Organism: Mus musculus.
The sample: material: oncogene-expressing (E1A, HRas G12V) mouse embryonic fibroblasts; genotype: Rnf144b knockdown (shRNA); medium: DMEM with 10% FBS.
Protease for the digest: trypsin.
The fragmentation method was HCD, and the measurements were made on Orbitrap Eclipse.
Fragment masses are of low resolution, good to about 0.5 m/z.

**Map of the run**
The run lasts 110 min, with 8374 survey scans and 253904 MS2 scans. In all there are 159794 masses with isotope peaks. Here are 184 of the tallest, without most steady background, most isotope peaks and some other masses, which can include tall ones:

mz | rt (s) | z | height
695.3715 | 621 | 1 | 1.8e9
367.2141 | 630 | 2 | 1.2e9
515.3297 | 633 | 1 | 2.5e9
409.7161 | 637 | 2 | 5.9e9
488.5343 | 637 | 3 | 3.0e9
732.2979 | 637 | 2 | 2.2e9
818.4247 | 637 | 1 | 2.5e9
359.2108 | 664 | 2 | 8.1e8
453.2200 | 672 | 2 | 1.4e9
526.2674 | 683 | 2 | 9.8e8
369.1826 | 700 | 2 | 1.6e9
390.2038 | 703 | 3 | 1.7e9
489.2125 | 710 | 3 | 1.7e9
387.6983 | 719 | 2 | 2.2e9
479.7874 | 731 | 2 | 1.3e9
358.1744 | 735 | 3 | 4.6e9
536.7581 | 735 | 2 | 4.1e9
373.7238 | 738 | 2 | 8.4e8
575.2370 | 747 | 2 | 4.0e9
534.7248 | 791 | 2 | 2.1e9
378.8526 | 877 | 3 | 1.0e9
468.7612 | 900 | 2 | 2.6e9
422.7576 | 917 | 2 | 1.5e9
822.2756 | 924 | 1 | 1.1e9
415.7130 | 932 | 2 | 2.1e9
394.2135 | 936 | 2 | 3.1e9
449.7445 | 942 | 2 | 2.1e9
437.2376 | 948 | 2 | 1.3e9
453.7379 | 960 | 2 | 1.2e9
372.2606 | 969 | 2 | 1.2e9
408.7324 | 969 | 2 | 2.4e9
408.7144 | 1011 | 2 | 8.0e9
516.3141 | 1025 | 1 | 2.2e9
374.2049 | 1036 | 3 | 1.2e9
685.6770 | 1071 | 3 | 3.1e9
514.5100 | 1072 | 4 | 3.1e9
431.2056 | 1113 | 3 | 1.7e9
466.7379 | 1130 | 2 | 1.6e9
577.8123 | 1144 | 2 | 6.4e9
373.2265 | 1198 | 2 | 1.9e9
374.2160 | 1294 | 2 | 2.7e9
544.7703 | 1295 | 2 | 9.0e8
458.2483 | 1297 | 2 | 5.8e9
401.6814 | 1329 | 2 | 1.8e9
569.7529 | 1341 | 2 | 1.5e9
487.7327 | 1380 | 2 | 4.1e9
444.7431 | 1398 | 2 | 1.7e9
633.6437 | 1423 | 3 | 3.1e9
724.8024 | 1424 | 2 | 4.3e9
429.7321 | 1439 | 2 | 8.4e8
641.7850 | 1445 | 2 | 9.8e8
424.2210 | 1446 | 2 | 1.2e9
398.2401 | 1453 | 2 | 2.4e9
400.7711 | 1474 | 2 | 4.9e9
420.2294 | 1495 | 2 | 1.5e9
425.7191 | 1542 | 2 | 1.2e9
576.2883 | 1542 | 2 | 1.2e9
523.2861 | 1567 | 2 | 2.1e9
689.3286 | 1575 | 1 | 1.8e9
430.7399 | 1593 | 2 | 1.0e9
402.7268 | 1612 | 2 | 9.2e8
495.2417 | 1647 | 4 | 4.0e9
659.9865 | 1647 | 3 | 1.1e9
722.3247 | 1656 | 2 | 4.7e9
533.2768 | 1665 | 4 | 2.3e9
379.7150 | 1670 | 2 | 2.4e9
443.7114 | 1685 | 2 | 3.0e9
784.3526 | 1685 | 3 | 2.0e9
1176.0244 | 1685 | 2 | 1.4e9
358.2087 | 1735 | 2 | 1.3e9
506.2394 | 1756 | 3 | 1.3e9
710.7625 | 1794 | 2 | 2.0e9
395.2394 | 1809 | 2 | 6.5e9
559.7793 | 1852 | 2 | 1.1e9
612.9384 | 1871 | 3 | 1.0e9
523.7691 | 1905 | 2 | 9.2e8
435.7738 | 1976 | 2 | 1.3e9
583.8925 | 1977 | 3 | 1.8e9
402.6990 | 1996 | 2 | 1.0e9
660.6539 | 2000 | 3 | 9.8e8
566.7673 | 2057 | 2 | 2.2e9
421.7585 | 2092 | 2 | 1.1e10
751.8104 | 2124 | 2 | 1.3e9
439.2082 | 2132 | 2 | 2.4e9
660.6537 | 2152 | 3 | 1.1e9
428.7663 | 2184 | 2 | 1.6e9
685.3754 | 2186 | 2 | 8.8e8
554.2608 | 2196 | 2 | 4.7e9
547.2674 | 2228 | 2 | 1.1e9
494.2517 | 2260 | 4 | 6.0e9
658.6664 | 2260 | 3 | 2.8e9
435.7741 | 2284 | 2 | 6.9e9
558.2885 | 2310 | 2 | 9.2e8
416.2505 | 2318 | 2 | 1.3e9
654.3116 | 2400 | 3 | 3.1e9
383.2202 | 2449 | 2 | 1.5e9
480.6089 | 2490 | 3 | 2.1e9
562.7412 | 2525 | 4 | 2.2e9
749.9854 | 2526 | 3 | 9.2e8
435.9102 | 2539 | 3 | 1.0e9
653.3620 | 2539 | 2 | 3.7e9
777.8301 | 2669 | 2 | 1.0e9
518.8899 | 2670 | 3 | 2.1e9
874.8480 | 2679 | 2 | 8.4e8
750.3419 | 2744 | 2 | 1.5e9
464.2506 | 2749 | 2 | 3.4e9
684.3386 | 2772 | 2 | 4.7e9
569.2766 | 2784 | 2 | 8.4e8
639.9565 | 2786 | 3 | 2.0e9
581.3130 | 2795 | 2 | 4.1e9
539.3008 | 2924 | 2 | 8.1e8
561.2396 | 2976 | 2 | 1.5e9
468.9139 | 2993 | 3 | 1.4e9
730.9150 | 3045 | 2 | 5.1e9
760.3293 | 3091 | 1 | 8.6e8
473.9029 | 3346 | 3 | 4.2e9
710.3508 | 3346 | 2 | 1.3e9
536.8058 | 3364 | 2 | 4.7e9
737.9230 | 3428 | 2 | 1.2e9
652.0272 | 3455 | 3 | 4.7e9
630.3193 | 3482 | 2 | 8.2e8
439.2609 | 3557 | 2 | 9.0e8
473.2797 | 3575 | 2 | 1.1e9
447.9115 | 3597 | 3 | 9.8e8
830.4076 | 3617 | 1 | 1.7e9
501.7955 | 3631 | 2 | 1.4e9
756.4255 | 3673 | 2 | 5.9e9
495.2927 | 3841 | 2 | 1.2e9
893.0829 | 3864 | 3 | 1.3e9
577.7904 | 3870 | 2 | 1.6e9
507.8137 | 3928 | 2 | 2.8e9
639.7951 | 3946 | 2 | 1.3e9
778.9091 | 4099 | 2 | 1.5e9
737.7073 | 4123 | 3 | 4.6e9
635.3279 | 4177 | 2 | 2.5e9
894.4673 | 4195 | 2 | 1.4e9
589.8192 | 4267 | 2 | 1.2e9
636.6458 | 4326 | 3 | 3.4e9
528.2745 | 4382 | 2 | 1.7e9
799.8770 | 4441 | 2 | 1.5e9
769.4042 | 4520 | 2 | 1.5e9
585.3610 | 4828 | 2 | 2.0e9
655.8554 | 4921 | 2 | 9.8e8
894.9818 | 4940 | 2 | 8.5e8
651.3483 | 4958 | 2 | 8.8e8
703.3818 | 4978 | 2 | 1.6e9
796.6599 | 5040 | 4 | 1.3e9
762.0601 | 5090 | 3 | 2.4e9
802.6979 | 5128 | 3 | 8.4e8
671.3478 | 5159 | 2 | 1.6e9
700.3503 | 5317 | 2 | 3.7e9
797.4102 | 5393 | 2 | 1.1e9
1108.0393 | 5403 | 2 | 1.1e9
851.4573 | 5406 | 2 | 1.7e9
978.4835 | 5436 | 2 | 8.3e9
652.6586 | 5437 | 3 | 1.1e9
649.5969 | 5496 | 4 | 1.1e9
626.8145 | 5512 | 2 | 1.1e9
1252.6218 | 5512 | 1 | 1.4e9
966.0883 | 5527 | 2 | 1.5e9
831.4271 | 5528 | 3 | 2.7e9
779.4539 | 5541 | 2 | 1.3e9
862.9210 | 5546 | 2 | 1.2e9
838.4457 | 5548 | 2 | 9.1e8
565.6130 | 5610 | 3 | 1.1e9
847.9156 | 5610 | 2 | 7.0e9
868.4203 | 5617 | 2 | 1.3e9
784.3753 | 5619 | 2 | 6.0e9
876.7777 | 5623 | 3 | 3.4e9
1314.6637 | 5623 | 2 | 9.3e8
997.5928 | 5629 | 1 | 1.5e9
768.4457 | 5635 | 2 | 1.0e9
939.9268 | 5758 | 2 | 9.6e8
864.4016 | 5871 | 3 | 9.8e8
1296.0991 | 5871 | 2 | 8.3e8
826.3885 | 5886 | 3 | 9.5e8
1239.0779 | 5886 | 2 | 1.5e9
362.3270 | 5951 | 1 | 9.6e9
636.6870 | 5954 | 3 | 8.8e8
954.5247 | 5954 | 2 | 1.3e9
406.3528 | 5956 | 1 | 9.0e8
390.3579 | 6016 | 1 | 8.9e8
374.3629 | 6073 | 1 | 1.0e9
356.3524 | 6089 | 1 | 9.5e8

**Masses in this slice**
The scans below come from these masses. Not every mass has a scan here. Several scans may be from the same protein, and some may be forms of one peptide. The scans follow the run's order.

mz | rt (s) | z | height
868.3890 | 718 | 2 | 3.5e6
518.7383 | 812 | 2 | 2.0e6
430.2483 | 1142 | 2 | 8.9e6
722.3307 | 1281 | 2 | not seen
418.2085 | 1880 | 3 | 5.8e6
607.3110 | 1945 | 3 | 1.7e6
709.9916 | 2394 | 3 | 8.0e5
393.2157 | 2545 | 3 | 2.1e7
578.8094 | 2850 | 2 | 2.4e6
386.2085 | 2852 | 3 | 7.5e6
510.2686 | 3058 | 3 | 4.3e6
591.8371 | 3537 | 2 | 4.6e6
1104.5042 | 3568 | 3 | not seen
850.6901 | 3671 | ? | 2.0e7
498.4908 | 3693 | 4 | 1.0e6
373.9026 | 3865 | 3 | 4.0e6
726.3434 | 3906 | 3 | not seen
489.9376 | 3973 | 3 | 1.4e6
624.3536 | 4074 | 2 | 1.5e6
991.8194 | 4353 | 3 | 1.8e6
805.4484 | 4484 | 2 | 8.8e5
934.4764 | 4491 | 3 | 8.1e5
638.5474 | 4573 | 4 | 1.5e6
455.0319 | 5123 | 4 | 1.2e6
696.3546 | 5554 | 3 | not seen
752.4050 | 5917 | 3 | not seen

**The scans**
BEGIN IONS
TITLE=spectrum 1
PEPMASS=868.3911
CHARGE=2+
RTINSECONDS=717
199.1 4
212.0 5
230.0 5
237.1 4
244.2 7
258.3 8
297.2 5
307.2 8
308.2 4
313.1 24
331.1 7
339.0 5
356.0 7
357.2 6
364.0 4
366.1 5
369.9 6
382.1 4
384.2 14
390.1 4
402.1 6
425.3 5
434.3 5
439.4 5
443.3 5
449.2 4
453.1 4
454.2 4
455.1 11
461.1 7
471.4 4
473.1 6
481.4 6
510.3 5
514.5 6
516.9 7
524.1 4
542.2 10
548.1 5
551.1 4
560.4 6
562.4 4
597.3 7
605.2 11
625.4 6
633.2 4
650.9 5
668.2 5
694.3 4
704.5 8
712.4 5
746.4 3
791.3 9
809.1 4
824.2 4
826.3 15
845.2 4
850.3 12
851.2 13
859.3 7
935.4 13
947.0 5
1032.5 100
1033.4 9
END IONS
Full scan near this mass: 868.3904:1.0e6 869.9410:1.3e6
Candidate: TAASAASGSPGSGEGSAGGEK
P(correct): 0.99
Other contenders: none
Annotated peaks: y12+ 1032.5 | b4-H2O+ 313.1 | b5-H2O+ 384.2 | y11+ 935.4 | y7+ 605.2 | b6-H2O+ 455.1 | b7-H2O+ 542.2 | y12+ iso1 1033.4 | y9+ 791.3 | y5+ 461.1 | b3+ 244.2 | b4+ 331.1 | b6+ 473.1 | b5+ 402.1 | y6+ 548.1 | y4+ 390.1

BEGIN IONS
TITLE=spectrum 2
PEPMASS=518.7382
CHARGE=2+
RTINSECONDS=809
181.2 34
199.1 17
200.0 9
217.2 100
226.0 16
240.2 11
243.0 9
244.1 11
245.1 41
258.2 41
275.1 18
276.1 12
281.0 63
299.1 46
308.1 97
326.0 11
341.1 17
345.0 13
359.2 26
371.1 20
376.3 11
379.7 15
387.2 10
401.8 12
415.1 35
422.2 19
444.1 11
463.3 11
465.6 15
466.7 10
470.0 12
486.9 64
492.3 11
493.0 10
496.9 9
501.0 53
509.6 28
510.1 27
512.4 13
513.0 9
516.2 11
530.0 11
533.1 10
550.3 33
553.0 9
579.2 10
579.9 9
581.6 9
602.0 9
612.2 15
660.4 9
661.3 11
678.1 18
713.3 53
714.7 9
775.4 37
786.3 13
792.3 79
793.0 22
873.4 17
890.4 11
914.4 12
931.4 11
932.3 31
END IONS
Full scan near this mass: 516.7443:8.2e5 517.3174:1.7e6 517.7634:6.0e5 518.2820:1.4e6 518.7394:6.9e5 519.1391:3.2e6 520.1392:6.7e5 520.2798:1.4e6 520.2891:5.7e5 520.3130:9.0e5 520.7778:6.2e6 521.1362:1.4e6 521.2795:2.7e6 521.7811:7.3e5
Candidate: DENQQFQK
P(correct): 0.99
Other contenders: none
Annotated peaks: a2+ 217.2 | y6+ 792.3 | b4+ 486.9 | b2+ 245.1 | y4+ 550.3 | precursor-H2O++ 509.6 | b3+ 359.2 | y3+ 422.2 | y5+ 678.1 | y2+ 275.1 | b7-NH3+ 873.4 | b3-H2O+ 341.1 | b4-NH3+ 470.0 | y5-NH3+ 661.3 | b7+ 890.4

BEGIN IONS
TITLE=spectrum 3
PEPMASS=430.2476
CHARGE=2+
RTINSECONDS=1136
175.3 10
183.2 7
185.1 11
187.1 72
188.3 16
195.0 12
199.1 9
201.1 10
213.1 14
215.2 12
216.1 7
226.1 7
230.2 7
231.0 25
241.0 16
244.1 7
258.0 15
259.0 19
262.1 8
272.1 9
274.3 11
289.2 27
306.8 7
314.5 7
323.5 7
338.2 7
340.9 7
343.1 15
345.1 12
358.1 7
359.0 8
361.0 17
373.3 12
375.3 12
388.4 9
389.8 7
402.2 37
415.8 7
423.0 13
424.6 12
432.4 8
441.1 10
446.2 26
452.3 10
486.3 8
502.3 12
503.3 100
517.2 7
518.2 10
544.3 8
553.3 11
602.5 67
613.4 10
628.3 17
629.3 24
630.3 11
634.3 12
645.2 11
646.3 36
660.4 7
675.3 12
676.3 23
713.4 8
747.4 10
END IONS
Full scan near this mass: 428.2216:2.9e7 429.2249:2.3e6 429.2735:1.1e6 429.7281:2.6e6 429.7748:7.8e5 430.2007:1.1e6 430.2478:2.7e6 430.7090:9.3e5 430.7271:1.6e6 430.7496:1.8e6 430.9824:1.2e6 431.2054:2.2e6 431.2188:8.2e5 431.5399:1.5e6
Candidate: no reliable match

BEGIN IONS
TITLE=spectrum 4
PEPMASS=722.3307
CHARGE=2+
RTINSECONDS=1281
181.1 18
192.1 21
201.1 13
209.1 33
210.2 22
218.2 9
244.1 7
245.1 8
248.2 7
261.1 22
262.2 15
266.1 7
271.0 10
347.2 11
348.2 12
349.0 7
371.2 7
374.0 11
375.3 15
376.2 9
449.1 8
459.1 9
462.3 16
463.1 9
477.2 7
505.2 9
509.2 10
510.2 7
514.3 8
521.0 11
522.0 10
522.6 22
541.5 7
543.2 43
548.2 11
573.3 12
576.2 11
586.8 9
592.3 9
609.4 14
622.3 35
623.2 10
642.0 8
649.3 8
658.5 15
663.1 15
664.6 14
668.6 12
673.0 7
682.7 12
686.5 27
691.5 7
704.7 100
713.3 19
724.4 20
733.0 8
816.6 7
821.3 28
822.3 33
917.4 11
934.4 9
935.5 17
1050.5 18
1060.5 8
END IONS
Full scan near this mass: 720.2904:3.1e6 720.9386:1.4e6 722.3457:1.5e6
Candidate: EAPTQC[Carbamidomethyl]DVPPSSR
P(correct): 0.99
Other contenders: none
Annotated peaks: y5+ 543.2 | y11++ 622.3 | precursor-H2O++ 713.3 | b2+ 201.1 | y8+ 917.4 | b5-H2O+ 509.2 | y2-NH3+ 245.1 | y9-H2O++ 514.3 | y2-H2O+ 244.1 | a4+ 371.2

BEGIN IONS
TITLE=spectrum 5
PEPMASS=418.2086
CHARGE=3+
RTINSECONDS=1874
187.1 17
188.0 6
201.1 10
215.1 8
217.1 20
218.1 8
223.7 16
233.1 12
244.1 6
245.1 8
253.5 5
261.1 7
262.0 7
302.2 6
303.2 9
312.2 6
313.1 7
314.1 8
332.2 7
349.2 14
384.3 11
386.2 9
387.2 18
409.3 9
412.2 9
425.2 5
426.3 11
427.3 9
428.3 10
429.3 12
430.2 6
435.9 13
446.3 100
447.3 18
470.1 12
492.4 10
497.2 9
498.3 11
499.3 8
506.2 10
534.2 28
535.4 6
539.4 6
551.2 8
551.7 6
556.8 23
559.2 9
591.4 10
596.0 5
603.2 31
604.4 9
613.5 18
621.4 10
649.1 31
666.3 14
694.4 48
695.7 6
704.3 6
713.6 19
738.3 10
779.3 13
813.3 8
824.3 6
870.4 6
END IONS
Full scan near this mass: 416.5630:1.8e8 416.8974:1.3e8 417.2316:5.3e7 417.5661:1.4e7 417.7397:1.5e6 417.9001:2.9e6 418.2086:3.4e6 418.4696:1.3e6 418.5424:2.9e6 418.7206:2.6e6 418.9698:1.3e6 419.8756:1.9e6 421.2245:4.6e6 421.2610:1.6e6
Candidate: RETFC[Carbamidomethyl]LPSSR
P(correct): 0.99
Other contenders: none
Annotated peaks: y4+ 446.3 | b5+ 694.4 | b4+ 534.2 | b3+ 387.2 | y4+ iso1 447.3 | y4++ 223.7 | y3+ 349.2 | y4-NH3+ 429.3 | y4-H2O+ 428.3 | y2-NH3+ 245.1 | y3-NH3+ 332.2 | y2-H2O+ 244.1 | b4+ iso1 535.4

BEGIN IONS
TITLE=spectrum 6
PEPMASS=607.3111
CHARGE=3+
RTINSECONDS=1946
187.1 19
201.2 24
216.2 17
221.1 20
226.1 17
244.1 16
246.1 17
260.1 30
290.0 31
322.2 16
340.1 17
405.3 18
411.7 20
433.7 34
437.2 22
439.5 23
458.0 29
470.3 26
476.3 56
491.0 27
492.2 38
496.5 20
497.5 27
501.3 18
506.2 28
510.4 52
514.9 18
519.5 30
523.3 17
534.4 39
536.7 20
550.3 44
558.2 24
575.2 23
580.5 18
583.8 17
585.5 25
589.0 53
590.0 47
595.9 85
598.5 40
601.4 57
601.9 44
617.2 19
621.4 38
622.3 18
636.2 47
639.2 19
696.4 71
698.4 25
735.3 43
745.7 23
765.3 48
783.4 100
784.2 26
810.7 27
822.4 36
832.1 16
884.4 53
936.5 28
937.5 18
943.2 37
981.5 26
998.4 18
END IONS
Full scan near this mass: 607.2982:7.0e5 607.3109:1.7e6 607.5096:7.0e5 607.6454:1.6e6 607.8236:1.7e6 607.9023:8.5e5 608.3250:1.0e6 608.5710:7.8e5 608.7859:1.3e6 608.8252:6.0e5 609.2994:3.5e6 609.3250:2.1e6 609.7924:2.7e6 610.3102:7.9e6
Candidate: KPNPLANSNTSGYSELK
P(correct): 0.99
Other contenders: none
Annotated peaks: y7+ 783.4 | y6+ 696.4 | precursor-H2O+++ 601.4 | y4+ 476.3 | y8+ 884.4 | b10-H2O++ 510.4 | y12++ 636.2 | b5+ 550.3 | b7+ 735.3 | b6+ 621.4 | b8+ 822.4 | y2+ 260.1 | b10++ 519.5 | b9+ 936.5 | y7+ iso1 784.2 | b4+ 437.2 | b8++ 411.7 | y5+ 639.2 | b9+ iso1 937.5 | y9+ 998.4 | b2+ 226.1 | b3+ 340.1 | b3-H2O+ 322.2

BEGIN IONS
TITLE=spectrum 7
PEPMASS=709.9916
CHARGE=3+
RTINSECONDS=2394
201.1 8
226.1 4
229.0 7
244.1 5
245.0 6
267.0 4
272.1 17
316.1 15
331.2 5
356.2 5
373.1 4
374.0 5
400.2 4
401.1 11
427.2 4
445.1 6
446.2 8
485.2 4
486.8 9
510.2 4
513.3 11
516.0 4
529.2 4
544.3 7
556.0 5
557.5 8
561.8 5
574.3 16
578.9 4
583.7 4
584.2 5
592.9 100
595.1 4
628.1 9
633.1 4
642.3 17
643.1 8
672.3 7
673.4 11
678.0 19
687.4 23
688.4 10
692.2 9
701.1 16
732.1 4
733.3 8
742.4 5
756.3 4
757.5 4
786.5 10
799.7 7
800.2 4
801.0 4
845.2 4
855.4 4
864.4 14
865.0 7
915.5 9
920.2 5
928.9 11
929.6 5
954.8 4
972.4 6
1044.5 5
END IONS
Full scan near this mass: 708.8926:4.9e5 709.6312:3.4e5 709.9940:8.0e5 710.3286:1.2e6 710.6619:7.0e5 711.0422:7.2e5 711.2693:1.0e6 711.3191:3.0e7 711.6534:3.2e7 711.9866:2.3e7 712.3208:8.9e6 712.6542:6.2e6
Candidate: GDVEEDEAVPDSEQDIKPR
P(correct): 0.99
Other contenders: none
Annotated peaks: y10++ 592.9 | y12++ 678.0 | y2+ or b3+ 272.1 | y11++ 642.3 | y15++ 864.4 | y4+ 513.3 | y16++ or b17++ 928.9 | b4+ 401.1 | y8++ 486.8 | b4++ or y3++ 201.1 | y9++ 544.3 | y8+ 972.4 | a3+ 244.1 | b8+ 845.2 | y3+ 400.2

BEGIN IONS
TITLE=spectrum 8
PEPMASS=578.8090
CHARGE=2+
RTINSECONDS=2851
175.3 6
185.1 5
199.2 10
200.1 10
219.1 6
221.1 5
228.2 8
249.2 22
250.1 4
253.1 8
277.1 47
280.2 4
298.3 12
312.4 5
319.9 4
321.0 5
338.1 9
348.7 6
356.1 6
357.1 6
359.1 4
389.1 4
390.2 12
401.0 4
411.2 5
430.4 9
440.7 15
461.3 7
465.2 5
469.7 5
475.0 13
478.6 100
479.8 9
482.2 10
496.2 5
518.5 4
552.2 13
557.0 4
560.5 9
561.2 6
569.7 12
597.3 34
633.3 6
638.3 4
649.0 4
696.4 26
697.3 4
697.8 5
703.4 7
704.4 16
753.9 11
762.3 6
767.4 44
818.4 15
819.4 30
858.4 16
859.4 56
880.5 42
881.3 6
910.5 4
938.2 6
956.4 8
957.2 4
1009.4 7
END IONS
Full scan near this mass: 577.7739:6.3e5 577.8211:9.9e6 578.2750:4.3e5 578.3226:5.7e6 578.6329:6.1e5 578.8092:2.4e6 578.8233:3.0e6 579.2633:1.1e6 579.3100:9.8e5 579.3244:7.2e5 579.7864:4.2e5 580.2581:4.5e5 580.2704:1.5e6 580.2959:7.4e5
Candidate: FELAVDAVHR
P(correct): 0.99
Other contenders: none
Annotated peaks: b2+ 277.1 | y7+ 767.4 | y8+ 880.5 | y5+ 597.3 | y6+ 696.4 | a2+ 249.2 | y8++ 440.7 | precursor-H2O++ 569.7 | b3+ 390.2 | y4+ 482.2 | b4+ 461.3 | y6++ 348.7 | y8+ iso1 881.3 | y4-NH3+ 465.2 | y3+ 411.2 | y6+ iso1 697.3

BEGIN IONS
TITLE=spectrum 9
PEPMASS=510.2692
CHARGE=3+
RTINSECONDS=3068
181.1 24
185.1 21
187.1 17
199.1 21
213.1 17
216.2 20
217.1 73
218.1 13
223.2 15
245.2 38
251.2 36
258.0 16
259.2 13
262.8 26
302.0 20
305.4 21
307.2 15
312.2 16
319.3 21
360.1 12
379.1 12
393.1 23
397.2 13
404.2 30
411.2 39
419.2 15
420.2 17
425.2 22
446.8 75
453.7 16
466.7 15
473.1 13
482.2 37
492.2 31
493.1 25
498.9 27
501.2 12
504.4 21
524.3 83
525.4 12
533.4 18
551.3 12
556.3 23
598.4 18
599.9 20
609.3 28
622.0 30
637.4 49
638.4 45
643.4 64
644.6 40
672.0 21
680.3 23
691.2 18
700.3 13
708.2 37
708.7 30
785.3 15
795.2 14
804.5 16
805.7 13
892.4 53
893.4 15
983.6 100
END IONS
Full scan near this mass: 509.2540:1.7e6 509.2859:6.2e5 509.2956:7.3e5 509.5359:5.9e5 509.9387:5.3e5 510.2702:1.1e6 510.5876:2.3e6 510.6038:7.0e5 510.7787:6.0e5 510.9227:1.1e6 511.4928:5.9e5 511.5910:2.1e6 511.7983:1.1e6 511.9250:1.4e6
Candidate: ERTHLPDFLIC[Carbamidomethyl]K
P(correct): 0.99
Other contenders: none
Annotated peaks: b4+ 524.3 | y7++ 446.8 | y7+ 892.4 | b5+ 637.4 | b8++ 498.9 | b4++ 262.8 | y5+ 680.3 | b7++ 425.2 | precursor-H2O+++ 504.4 | b5++ 319.3 | y4+ 533.4 | y3+ 420.2 | y7+ iso1 893.4 | y2+ 307.2 | y11++ 700.3 | b4+ iso1 525.4

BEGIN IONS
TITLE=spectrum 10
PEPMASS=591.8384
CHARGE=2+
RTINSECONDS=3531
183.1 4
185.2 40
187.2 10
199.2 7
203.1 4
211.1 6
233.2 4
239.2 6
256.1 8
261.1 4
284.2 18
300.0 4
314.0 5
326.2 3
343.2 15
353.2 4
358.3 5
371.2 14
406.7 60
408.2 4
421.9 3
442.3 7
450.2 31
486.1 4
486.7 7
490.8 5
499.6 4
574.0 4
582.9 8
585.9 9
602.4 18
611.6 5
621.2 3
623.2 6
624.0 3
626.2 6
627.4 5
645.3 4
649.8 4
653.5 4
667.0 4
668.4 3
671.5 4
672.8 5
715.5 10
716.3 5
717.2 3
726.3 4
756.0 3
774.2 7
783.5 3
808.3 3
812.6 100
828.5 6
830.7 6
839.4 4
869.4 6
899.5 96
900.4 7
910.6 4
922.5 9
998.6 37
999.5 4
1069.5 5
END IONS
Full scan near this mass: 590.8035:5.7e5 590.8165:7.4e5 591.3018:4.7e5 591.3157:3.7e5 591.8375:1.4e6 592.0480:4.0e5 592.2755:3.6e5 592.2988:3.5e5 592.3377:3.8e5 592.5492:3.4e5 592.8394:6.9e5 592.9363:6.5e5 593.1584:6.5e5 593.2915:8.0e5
Candidate: ALVSPLC[Carbamidomethyl]VPAR
P(correct): 0.99
Other contenders: none
Annotated peaks: y7+ 812.6 | y8+ 899.5 | y7++ 406.7 | b2+ 185.2 | y9+ 998.6 | y8++ 450.2 | y5+ 602.4 | b3+ 284.2 | y3+ 343.2 | b4+ 371.2 | y6+ 715.5 | precursor-H2O++ 582.9 | y4+ 442.3 | y8+ iso1 900.4 | y6+ iso1 716.3 | b4-H2O+ 353.2 | y9+ iso1 999.5 | y3-NH3+ 326.2

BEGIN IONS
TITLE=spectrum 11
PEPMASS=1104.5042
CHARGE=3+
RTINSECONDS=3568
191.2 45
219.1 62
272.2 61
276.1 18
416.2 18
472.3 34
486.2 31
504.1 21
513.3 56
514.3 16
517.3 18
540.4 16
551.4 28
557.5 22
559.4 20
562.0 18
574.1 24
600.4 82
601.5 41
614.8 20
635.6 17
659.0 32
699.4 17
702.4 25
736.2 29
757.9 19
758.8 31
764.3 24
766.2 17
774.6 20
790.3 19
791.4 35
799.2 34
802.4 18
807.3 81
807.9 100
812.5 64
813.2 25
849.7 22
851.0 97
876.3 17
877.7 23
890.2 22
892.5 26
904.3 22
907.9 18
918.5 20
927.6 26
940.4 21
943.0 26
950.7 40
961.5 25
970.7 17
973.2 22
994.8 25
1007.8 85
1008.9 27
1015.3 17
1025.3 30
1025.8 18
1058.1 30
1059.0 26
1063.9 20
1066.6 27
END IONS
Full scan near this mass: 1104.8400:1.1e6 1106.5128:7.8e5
Candidate: SMSSEGENSEGSDGGAQSPLSNTSSDLVSPLRK as its M+1 isotope
P(correct): 0.98
Other contenders: none
Annotated peaks: y16++ 851.0 | y20++ 1007.8 | y5+ 600.4 | y7+ 812.5 | b2+ 219.1 | y4+ 513.3 | a2+ 191.2 | y5+ iso1 601.5 | y18++ 950.7 | y12++ 659.0 | y23+++ or y14++ 758.8 | y10++ 551.4 | y8+ 927.6 | y13++ 702.4 | b18++ 849.7 | b5-H2O+ 504.1 | y3+ 416.2 | y6+ 699.4 | y4+ iso1 514.3

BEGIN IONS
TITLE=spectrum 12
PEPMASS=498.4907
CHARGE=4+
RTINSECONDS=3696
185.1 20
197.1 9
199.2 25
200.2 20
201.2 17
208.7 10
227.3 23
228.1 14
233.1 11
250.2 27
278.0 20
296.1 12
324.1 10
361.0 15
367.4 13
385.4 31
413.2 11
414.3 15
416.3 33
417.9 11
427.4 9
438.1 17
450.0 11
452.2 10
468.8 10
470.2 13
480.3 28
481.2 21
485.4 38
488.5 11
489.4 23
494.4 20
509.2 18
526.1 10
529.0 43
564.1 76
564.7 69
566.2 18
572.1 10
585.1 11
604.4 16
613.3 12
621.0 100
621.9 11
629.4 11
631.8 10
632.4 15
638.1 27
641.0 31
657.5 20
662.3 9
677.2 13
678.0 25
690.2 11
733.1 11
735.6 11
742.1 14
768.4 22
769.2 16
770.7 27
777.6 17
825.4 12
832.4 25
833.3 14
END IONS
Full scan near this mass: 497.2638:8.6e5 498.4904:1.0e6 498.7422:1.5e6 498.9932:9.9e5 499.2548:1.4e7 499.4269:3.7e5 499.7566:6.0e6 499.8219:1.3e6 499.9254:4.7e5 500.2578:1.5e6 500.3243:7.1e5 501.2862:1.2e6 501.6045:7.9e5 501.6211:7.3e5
Candidate: NYC[Carbamidomethyl]AEIIASHWDDLRK
P(correct): 0.99
Other contenders: none
Annotated peaks: y10++ 621.0 | y9++ 564.1 | y8++ 529.0 | y7++ 485.4 | y3+ 416.3 | b5+ 638.1 | y6+ 832.4 | b2+ 278.0 | b4+ 509.2 | b3+ 438.1 | y13++ 777.6 | y12++ 742.1 | y6+ iso1 833.3 | y11++ 677.2

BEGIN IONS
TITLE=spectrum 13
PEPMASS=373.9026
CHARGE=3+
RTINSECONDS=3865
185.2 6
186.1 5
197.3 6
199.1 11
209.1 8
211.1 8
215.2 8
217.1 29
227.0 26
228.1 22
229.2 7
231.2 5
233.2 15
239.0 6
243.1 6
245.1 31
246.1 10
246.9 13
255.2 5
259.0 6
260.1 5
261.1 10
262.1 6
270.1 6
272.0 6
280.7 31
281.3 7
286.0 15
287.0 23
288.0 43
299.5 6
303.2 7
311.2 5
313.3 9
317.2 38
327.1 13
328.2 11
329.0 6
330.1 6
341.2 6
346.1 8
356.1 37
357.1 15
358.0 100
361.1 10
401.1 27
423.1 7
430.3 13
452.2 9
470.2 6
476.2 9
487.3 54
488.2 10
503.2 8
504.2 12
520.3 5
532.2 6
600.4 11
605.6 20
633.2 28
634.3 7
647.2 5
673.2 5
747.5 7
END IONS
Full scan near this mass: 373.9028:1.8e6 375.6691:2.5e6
Candidate: FKPFLGIGLK
P(correct): 0.99
Other contenders: none
Annotated peaks: y5+ or b9++ 487.3 | y3+ 317.2 | b5+ 633.2 | y4+ 430.3 | y6+ 600.4 | b5+ iso1 634.3 | y7+ 747.5 | y2-NH3+ 243.1 | b4+ 520.3

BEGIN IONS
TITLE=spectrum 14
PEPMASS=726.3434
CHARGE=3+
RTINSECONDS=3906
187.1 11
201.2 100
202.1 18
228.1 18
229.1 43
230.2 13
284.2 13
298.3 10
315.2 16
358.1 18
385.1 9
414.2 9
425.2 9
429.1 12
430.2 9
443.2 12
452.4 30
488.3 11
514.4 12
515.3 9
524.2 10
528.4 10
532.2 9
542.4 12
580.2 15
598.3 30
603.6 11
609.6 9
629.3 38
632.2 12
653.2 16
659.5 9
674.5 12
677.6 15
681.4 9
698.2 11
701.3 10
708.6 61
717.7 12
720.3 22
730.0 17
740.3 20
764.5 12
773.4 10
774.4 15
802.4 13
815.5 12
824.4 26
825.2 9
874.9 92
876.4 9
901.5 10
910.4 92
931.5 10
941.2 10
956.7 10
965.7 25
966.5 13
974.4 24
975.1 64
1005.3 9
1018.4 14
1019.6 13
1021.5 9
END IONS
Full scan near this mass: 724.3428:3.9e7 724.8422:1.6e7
Candidate: DLEATTSESHSSEQWSLLR as its M+1 isotope
P(correct): 0.99
Other contenders: none
Annotated peaks: a2+ or y3++ 201.2 | y15++ 874.9 | y16++ 910.4 | b2+ 229.1 | y17++ 974.4 | b3+ 358.1 | y12++ 730.0 | y8+ 1018.4 | y6+ 802.4 | b4+ 429.1 | y5+ 674.5 | y4+ 488.3 | y13++ 773.4 | y7+ 931.5

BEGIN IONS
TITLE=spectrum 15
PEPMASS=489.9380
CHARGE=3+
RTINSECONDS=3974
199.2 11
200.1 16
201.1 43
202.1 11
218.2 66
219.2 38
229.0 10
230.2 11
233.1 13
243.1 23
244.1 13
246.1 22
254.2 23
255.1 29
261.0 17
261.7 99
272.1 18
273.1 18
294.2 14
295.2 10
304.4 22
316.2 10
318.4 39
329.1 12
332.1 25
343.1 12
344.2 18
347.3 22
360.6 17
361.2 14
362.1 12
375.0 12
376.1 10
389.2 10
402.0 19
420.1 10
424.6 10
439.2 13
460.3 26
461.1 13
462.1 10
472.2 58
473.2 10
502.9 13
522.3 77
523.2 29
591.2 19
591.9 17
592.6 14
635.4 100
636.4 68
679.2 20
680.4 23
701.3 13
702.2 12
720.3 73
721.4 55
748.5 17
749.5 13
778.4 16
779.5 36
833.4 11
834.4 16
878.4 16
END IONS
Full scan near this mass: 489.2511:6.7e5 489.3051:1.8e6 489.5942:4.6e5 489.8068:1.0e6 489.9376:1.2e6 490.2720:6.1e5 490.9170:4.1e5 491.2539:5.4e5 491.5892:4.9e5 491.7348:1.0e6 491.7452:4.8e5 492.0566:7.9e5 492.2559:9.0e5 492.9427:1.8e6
Candidate: RHLDLIEMLEAK
P(correct): 0.99
Other contenders: none
Annotated peaks: b5+ 635.4 | b4++ 261.7 | b4+ 522.3 | y6+ 720.3 | y2+ 218.2 | y2-NH3+ 201.1 | b5++ 318.4 | b4+ iso1 523.2 | y4+ 460.3 | y3+ 347.3 | y5+ 591.2 | b6+ 748.5 | b2+ 294.2 | y6++ 361.2 | b7++ 439.2 | y7+ 833.4

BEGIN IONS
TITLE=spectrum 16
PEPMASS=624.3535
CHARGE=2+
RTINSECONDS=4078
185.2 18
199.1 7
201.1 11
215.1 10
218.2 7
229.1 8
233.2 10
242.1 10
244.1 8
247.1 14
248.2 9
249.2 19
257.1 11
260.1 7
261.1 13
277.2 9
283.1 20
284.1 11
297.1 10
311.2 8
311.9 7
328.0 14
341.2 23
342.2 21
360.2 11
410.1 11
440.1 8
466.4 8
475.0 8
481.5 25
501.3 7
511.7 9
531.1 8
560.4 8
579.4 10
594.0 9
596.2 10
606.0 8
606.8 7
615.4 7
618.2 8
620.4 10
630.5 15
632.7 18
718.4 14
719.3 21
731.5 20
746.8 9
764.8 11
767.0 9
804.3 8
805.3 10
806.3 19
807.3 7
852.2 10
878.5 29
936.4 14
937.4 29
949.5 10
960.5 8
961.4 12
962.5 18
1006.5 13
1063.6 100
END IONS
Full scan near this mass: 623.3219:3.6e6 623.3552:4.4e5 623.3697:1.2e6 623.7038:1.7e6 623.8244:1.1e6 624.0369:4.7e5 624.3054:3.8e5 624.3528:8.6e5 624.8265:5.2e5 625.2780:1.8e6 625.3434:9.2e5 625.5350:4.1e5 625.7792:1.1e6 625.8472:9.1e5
Candidate: AIGGAFTEQILK
P(correct): 0.99
Other contenders: none
Annotated peaks: y10+ 1063.6 | y7+ 878.5 | y6+ 731.5 | b2+ 185.2 | y5+ 630.5 | y9+ 1006.5 | b3+ 242.1 | y8+ 949.5 | y8-H2O++ 466.4 | y2+ 260.1 | precursor-H2O++ 615.4 | y4+ 501.3

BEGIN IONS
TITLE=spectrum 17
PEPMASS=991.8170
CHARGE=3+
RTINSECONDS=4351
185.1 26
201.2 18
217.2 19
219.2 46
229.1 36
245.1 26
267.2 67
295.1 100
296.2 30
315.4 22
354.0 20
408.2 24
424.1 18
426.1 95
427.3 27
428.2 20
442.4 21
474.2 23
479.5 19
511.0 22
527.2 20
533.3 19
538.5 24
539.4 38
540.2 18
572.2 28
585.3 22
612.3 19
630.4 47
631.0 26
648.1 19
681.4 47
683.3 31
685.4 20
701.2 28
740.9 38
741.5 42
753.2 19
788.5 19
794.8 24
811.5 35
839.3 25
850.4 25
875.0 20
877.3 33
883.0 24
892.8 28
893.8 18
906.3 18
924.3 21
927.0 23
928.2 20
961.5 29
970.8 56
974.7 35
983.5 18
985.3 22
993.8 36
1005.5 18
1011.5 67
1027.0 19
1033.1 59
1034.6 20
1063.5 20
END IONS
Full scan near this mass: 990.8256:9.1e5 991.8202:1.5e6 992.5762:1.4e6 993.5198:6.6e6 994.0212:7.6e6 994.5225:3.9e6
Candidate: YMMIVDPAISSAGPAGSYRPYDEGLRR as its M+1 isotope
P(correct): 0.35
Other contenders: none
Annotated peaks: b2+ 295.1 | b3+ 426.1 | a2+ 267.2 | b20++ 1033.1 | y5+ 630.4 | b4+ 539.4 | y21+++ 740.9 | b3+ iso1 427.3 | b7+ 850.4 | y16++ 883.0 | b3-H2O+ 408.2 | b9+ 1034.6 | b6+ or b15++ 753.2 | y19++ 1027.0 | y8+ 1005.5 | b4+ iso1 540.2

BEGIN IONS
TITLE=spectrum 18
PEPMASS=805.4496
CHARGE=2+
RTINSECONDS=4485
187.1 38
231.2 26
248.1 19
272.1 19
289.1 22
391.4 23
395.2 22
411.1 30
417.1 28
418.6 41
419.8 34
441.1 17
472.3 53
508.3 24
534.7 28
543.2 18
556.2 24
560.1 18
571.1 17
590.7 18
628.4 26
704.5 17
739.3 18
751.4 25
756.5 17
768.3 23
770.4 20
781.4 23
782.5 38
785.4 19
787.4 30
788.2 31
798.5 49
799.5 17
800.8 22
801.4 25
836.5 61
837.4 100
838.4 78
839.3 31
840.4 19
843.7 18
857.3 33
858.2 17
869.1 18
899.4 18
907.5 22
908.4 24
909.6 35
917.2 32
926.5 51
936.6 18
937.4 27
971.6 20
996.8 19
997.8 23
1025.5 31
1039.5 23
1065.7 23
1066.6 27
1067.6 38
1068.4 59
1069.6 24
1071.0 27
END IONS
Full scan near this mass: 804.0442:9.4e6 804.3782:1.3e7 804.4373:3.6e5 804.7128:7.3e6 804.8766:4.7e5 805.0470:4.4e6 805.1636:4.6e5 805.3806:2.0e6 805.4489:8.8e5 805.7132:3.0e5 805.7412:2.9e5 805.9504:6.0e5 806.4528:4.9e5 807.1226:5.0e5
Candidate: TEIQLVQGLGVPAER
P(correct): 0.99
Other contenders: none
Annotated peaks: y4+ or b4+ 472.3 | y9+ 926.5 | y8+ 798.5 | y10+ 1025.5 | y6+ 628.4 | b2+ 231.2 | b10+ 1039.5 | y8+ iso1 799.5

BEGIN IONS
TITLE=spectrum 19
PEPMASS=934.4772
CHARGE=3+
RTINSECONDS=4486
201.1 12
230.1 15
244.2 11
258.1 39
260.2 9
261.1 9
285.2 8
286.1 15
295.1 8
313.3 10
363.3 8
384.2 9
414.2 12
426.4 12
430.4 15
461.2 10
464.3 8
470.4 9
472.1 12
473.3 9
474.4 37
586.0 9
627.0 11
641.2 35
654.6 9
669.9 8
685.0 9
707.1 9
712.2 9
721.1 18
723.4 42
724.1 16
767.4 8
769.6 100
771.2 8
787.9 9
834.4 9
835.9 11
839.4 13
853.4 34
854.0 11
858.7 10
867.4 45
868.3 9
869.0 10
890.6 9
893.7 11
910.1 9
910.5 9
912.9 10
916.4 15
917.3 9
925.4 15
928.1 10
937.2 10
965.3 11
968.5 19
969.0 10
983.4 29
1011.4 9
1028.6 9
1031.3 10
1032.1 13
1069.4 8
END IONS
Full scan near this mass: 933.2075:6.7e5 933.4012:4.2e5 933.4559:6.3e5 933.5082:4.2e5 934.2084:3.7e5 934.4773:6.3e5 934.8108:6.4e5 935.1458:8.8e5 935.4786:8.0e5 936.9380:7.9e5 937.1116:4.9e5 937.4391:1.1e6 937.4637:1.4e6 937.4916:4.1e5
Candidate: AGVGGTEGPEQLPAPC[Carbamidomethyl]PSQTGSPPVGLIK
P(correct): 0.90
Other contenders: none
Annotated peaks: y15++ 769.6 | y9+ 867.4 | y7+ 723.4 | y13++ 641.2 | b18++ or y17++ 853.4 | b11+ 983.4 | y10+ 968.5 | y14++ 721.1 | y4+ 430.4 | b11-H2O+ 965.3 | y9+ iso1 868.3 | y2+ 260.2 | y18++ 910.1

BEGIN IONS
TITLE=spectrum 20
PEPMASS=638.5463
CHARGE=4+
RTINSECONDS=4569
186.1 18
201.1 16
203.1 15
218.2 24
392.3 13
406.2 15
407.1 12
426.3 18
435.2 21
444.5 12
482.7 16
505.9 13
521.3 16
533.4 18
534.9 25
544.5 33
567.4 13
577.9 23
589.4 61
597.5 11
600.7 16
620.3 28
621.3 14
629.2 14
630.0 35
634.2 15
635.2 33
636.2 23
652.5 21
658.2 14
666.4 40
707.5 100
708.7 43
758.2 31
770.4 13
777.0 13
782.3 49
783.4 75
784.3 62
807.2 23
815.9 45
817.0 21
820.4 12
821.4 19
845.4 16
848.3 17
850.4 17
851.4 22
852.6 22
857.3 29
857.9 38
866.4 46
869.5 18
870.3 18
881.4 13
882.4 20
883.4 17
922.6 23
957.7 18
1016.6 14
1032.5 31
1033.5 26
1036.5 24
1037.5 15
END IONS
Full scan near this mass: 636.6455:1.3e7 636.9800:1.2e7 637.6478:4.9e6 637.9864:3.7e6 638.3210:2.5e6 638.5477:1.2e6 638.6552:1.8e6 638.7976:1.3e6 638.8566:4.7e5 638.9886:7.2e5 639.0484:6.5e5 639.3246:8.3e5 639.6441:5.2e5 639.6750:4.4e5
Candidate: DSGLHHGPMFDHLADTLSSWEAK
P(correct): 0.99
Other contenders: none
Annotated peaks: y6+ 707.5 | b8-H2O+ 783.4 | b16++ 866.4 | b15++ 815.9 | b12++ 666.4 | b15+++ 544.5 | b14++ 758.2 | y5+ 620.3 | y9+ 1036.5 | y2+ 218.2 | y4+ 533.4 | y2-NH3+ 201.1 | y9+ iso1 1037.5 | precursor-H2O++++ 634.2 | b2+ 203.1 | y5+ iso1 621.3 | y7+ 820.4

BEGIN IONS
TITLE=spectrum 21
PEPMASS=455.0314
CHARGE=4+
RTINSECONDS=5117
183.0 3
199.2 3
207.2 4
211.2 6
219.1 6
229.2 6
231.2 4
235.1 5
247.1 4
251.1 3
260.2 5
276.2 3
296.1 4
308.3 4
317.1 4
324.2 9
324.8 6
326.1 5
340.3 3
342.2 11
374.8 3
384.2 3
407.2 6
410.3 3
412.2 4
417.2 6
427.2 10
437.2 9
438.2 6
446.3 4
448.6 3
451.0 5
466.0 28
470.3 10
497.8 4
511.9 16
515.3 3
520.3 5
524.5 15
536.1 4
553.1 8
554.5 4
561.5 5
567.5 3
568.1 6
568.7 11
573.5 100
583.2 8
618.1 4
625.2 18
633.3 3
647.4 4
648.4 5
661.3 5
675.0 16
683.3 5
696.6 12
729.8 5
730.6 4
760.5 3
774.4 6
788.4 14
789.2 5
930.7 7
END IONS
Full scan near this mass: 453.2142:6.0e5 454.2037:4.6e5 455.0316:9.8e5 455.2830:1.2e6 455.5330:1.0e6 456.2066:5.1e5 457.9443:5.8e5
Candidate: VFREELLPHLLPLLK
P(correct): 0.99
Other contenders: none
Annotated peaks: y14+++ 573.5 | y8++ 466.0 | y13+++ 524.5 | y6+ 696.6 | y4+ 470.3 | y5+ 583.2 | y8+ 930.7 | b2-H2O+ 229.2 | b6+ 774.4 | a2+ 219.1 | b5+ 661.3 | b9++ 561.5 | y2+ 260.2 | b2+ 247.1

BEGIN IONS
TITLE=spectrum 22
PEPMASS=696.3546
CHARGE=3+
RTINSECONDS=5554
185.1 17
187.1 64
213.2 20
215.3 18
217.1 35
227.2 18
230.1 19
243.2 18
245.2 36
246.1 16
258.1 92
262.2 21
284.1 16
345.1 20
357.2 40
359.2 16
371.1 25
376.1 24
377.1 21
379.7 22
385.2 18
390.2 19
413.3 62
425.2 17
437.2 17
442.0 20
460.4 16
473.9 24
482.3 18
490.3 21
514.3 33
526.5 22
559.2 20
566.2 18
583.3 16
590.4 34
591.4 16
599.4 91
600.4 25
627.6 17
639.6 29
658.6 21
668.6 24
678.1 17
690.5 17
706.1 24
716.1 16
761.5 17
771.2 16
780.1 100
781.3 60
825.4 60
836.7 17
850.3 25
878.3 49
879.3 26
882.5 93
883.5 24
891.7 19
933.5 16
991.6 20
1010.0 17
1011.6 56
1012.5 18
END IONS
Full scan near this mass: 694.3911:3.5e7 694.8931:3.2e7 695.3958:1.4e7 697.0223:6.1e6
Candidate: DAAVMAFGSILEGPEPNQLK
P(correct): 0.99
Other contenders: none
Annotated peaks: y8+ 882.5 | b3+ 258.1 | y5+ 599.4 | b2+ 187.1 | y7++ 413.3 | y7+ 825.4 | y9+ 1011.6 | b4+ 357.2 | y5+ iso1 600.4 | b9+ or b17++ 850.3 | y8+ iso1 883.5 | b6+ 559.2 | y8++ 442.0 | a3+ 230.1 | y9+ iso1 1012.5 | b10++ 482.3 | y2-NH3+ 243.2 | precursor-H2O+++ 690.5

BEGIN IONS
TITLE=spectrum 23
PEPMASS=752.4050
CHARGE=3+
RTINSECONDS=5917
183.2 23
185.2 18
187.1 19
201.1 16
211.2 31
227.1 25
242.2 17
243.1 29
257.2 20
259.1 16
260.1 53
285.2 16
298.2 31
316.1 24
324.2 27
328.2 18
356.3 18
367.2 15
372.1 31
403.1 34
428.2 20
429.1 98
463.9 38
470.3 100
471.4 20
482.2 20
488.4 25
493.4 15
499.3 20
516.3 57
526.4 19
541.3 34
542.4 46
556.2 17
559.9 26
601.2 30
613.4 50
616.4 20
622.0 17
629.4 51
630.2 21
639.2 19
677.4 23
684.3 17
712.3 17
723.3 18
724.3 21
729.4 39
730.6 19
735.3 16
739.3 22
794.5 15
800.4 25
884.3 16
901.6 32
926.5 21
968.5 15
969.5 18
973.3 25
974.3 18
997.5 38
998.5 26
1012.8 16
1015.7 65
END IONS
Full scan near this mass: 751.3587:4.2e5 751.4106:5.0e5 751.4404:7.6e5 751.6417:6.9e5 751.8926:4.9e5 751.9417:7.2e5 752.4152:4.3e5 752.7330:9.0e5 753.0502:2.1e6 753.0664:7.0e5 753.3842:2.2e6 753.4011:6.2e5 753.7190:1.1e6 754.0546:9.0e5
Candidate: IC[Carbamidomethyl]ELLPEAAINDVYLAPLLQ
P(correct): 0.90
Other contenders: none
Annotated peaks: y4+ 470.3 | b4+ 516.3 | y2+ 260.1 | b5+ 629.4 | b9+ 997.5 | y5+ 541.3 | b3+ 403.1 | y2-NH3+ 243.1 | y7-NH3+ 800.4 | b5+ iso1 630.2 | b8+ 926.5 | y4+ iso1 471.4 | a9+ 969.5 | y2-H2O+ 242.2

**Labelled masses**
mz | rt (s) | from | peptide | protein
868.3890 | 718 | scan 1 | TAASAASGSPGSGEGSAGGEK | Trim28
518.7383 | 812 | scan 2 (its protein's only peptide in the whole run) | DENQQFQK | Gbp7 (rests on one peptide)
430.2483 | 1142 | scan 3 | not assigned | -
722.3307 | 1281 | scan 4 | EAPTQC[Carbamidomethyl]DVPPSSR | Gaa
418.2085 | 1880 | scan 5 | RETFC[Carbamidomethyl]LPSSR | Gtse1
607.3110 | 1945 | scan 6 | KPNPLANSNTSGYSELK | Trip12
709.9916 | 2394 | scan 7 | GDVEEDEAVPDSEQDIKPR | Tnpo2
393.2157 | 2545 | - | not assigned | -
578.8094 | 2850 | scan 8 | FELAVDAVHR | Atxn2l
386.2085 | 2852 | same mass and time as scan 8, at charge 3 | FELAVDAVHR | Atxn2l
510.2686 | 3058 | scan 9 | ERTHLPDFLIC[Carbamidomethyl]K | Ltn1
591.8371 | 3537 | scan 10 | ALVSPLC[Carbamidomethyl]VPAR | Gtse1
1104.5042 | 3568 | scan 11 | SMSSEGENSEGSDGGAQSPLSNTSSDLVSPLRK as its M+1 isotope | Ltn1
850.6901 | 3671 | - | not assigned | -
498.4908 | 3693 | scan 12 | NYC[Carbamidomethyl]AEIIASHWDDLRK | Ankfy1
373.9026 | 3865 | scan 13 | FKPFLGIGLK | Kpnb1
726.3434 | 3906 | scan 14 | DLEATTSESHSSEQWSLLR as its M+1 isotope | Ltn1
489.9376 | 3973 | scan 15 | RHLDLIEMLEAK | Smc5
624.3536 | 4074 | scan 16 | AIGGAFTEQILK | Me1
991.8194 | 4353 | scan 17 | YMMIVDPAISSAGPAGSYRPYDEGLRR as its M+1 isotope (only a guess) | Gaa, if the peptide is right
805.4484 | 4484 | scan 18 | TEIQLVQGLGVPAER | Odc1
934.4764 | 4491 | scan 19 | AGVGGTEGPEQLPAPC[Carbamidomethyl]PSQTGSPPVGLIK | Atxn2l
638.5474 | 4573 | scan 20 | DSGLHHGPMFDHLADTLSSWEAK | Ltn1
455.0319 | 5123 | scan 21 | VFREELLPHLLPLLK | Tnpo2
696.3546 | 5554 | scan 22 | DAAVMAFGSILEGPEPNQLK | Kpnb1
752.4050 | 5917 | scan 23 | IC[Carbamidomethyl]ELLPEAAINDVYLAPLLQ | Kpnb1

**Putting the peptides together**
- Scans 5 and 10: 2 peptides of G2 and S phase-expressed protein 1 (Gtse1, Q8R080). These scans cover residues 145-154 and 538-548 of its 741 residues.
- Scans 7 and 21: 2 peptides of Transportin-2 (Tnpo2, Q99LG2). These scans cover residues 318-336 and 386-400 of its 887 residues.
- Scans 8 and 19: 2 peptides of Ataxin-2-like protein (Atxn2l, Q7TQH0). These scans cover residues 154-163 and 616-644 of its 1049 residues.
- Scans 9, 11, 14 and 20: 4 peptides of E3 ubiquitin-protein ligase listerin (Ltn1, Q6A009). These scans cover residues 448-470, 555-587, 756-774 and 858-869 of its 1767 residues.
- Scans 13, 22 and 23: 3 peptides of Importin subunit beta-1 (Kpnb1, P70168). These scans cover residues 384-403, 435-454 and 650-659 of its 876 residues.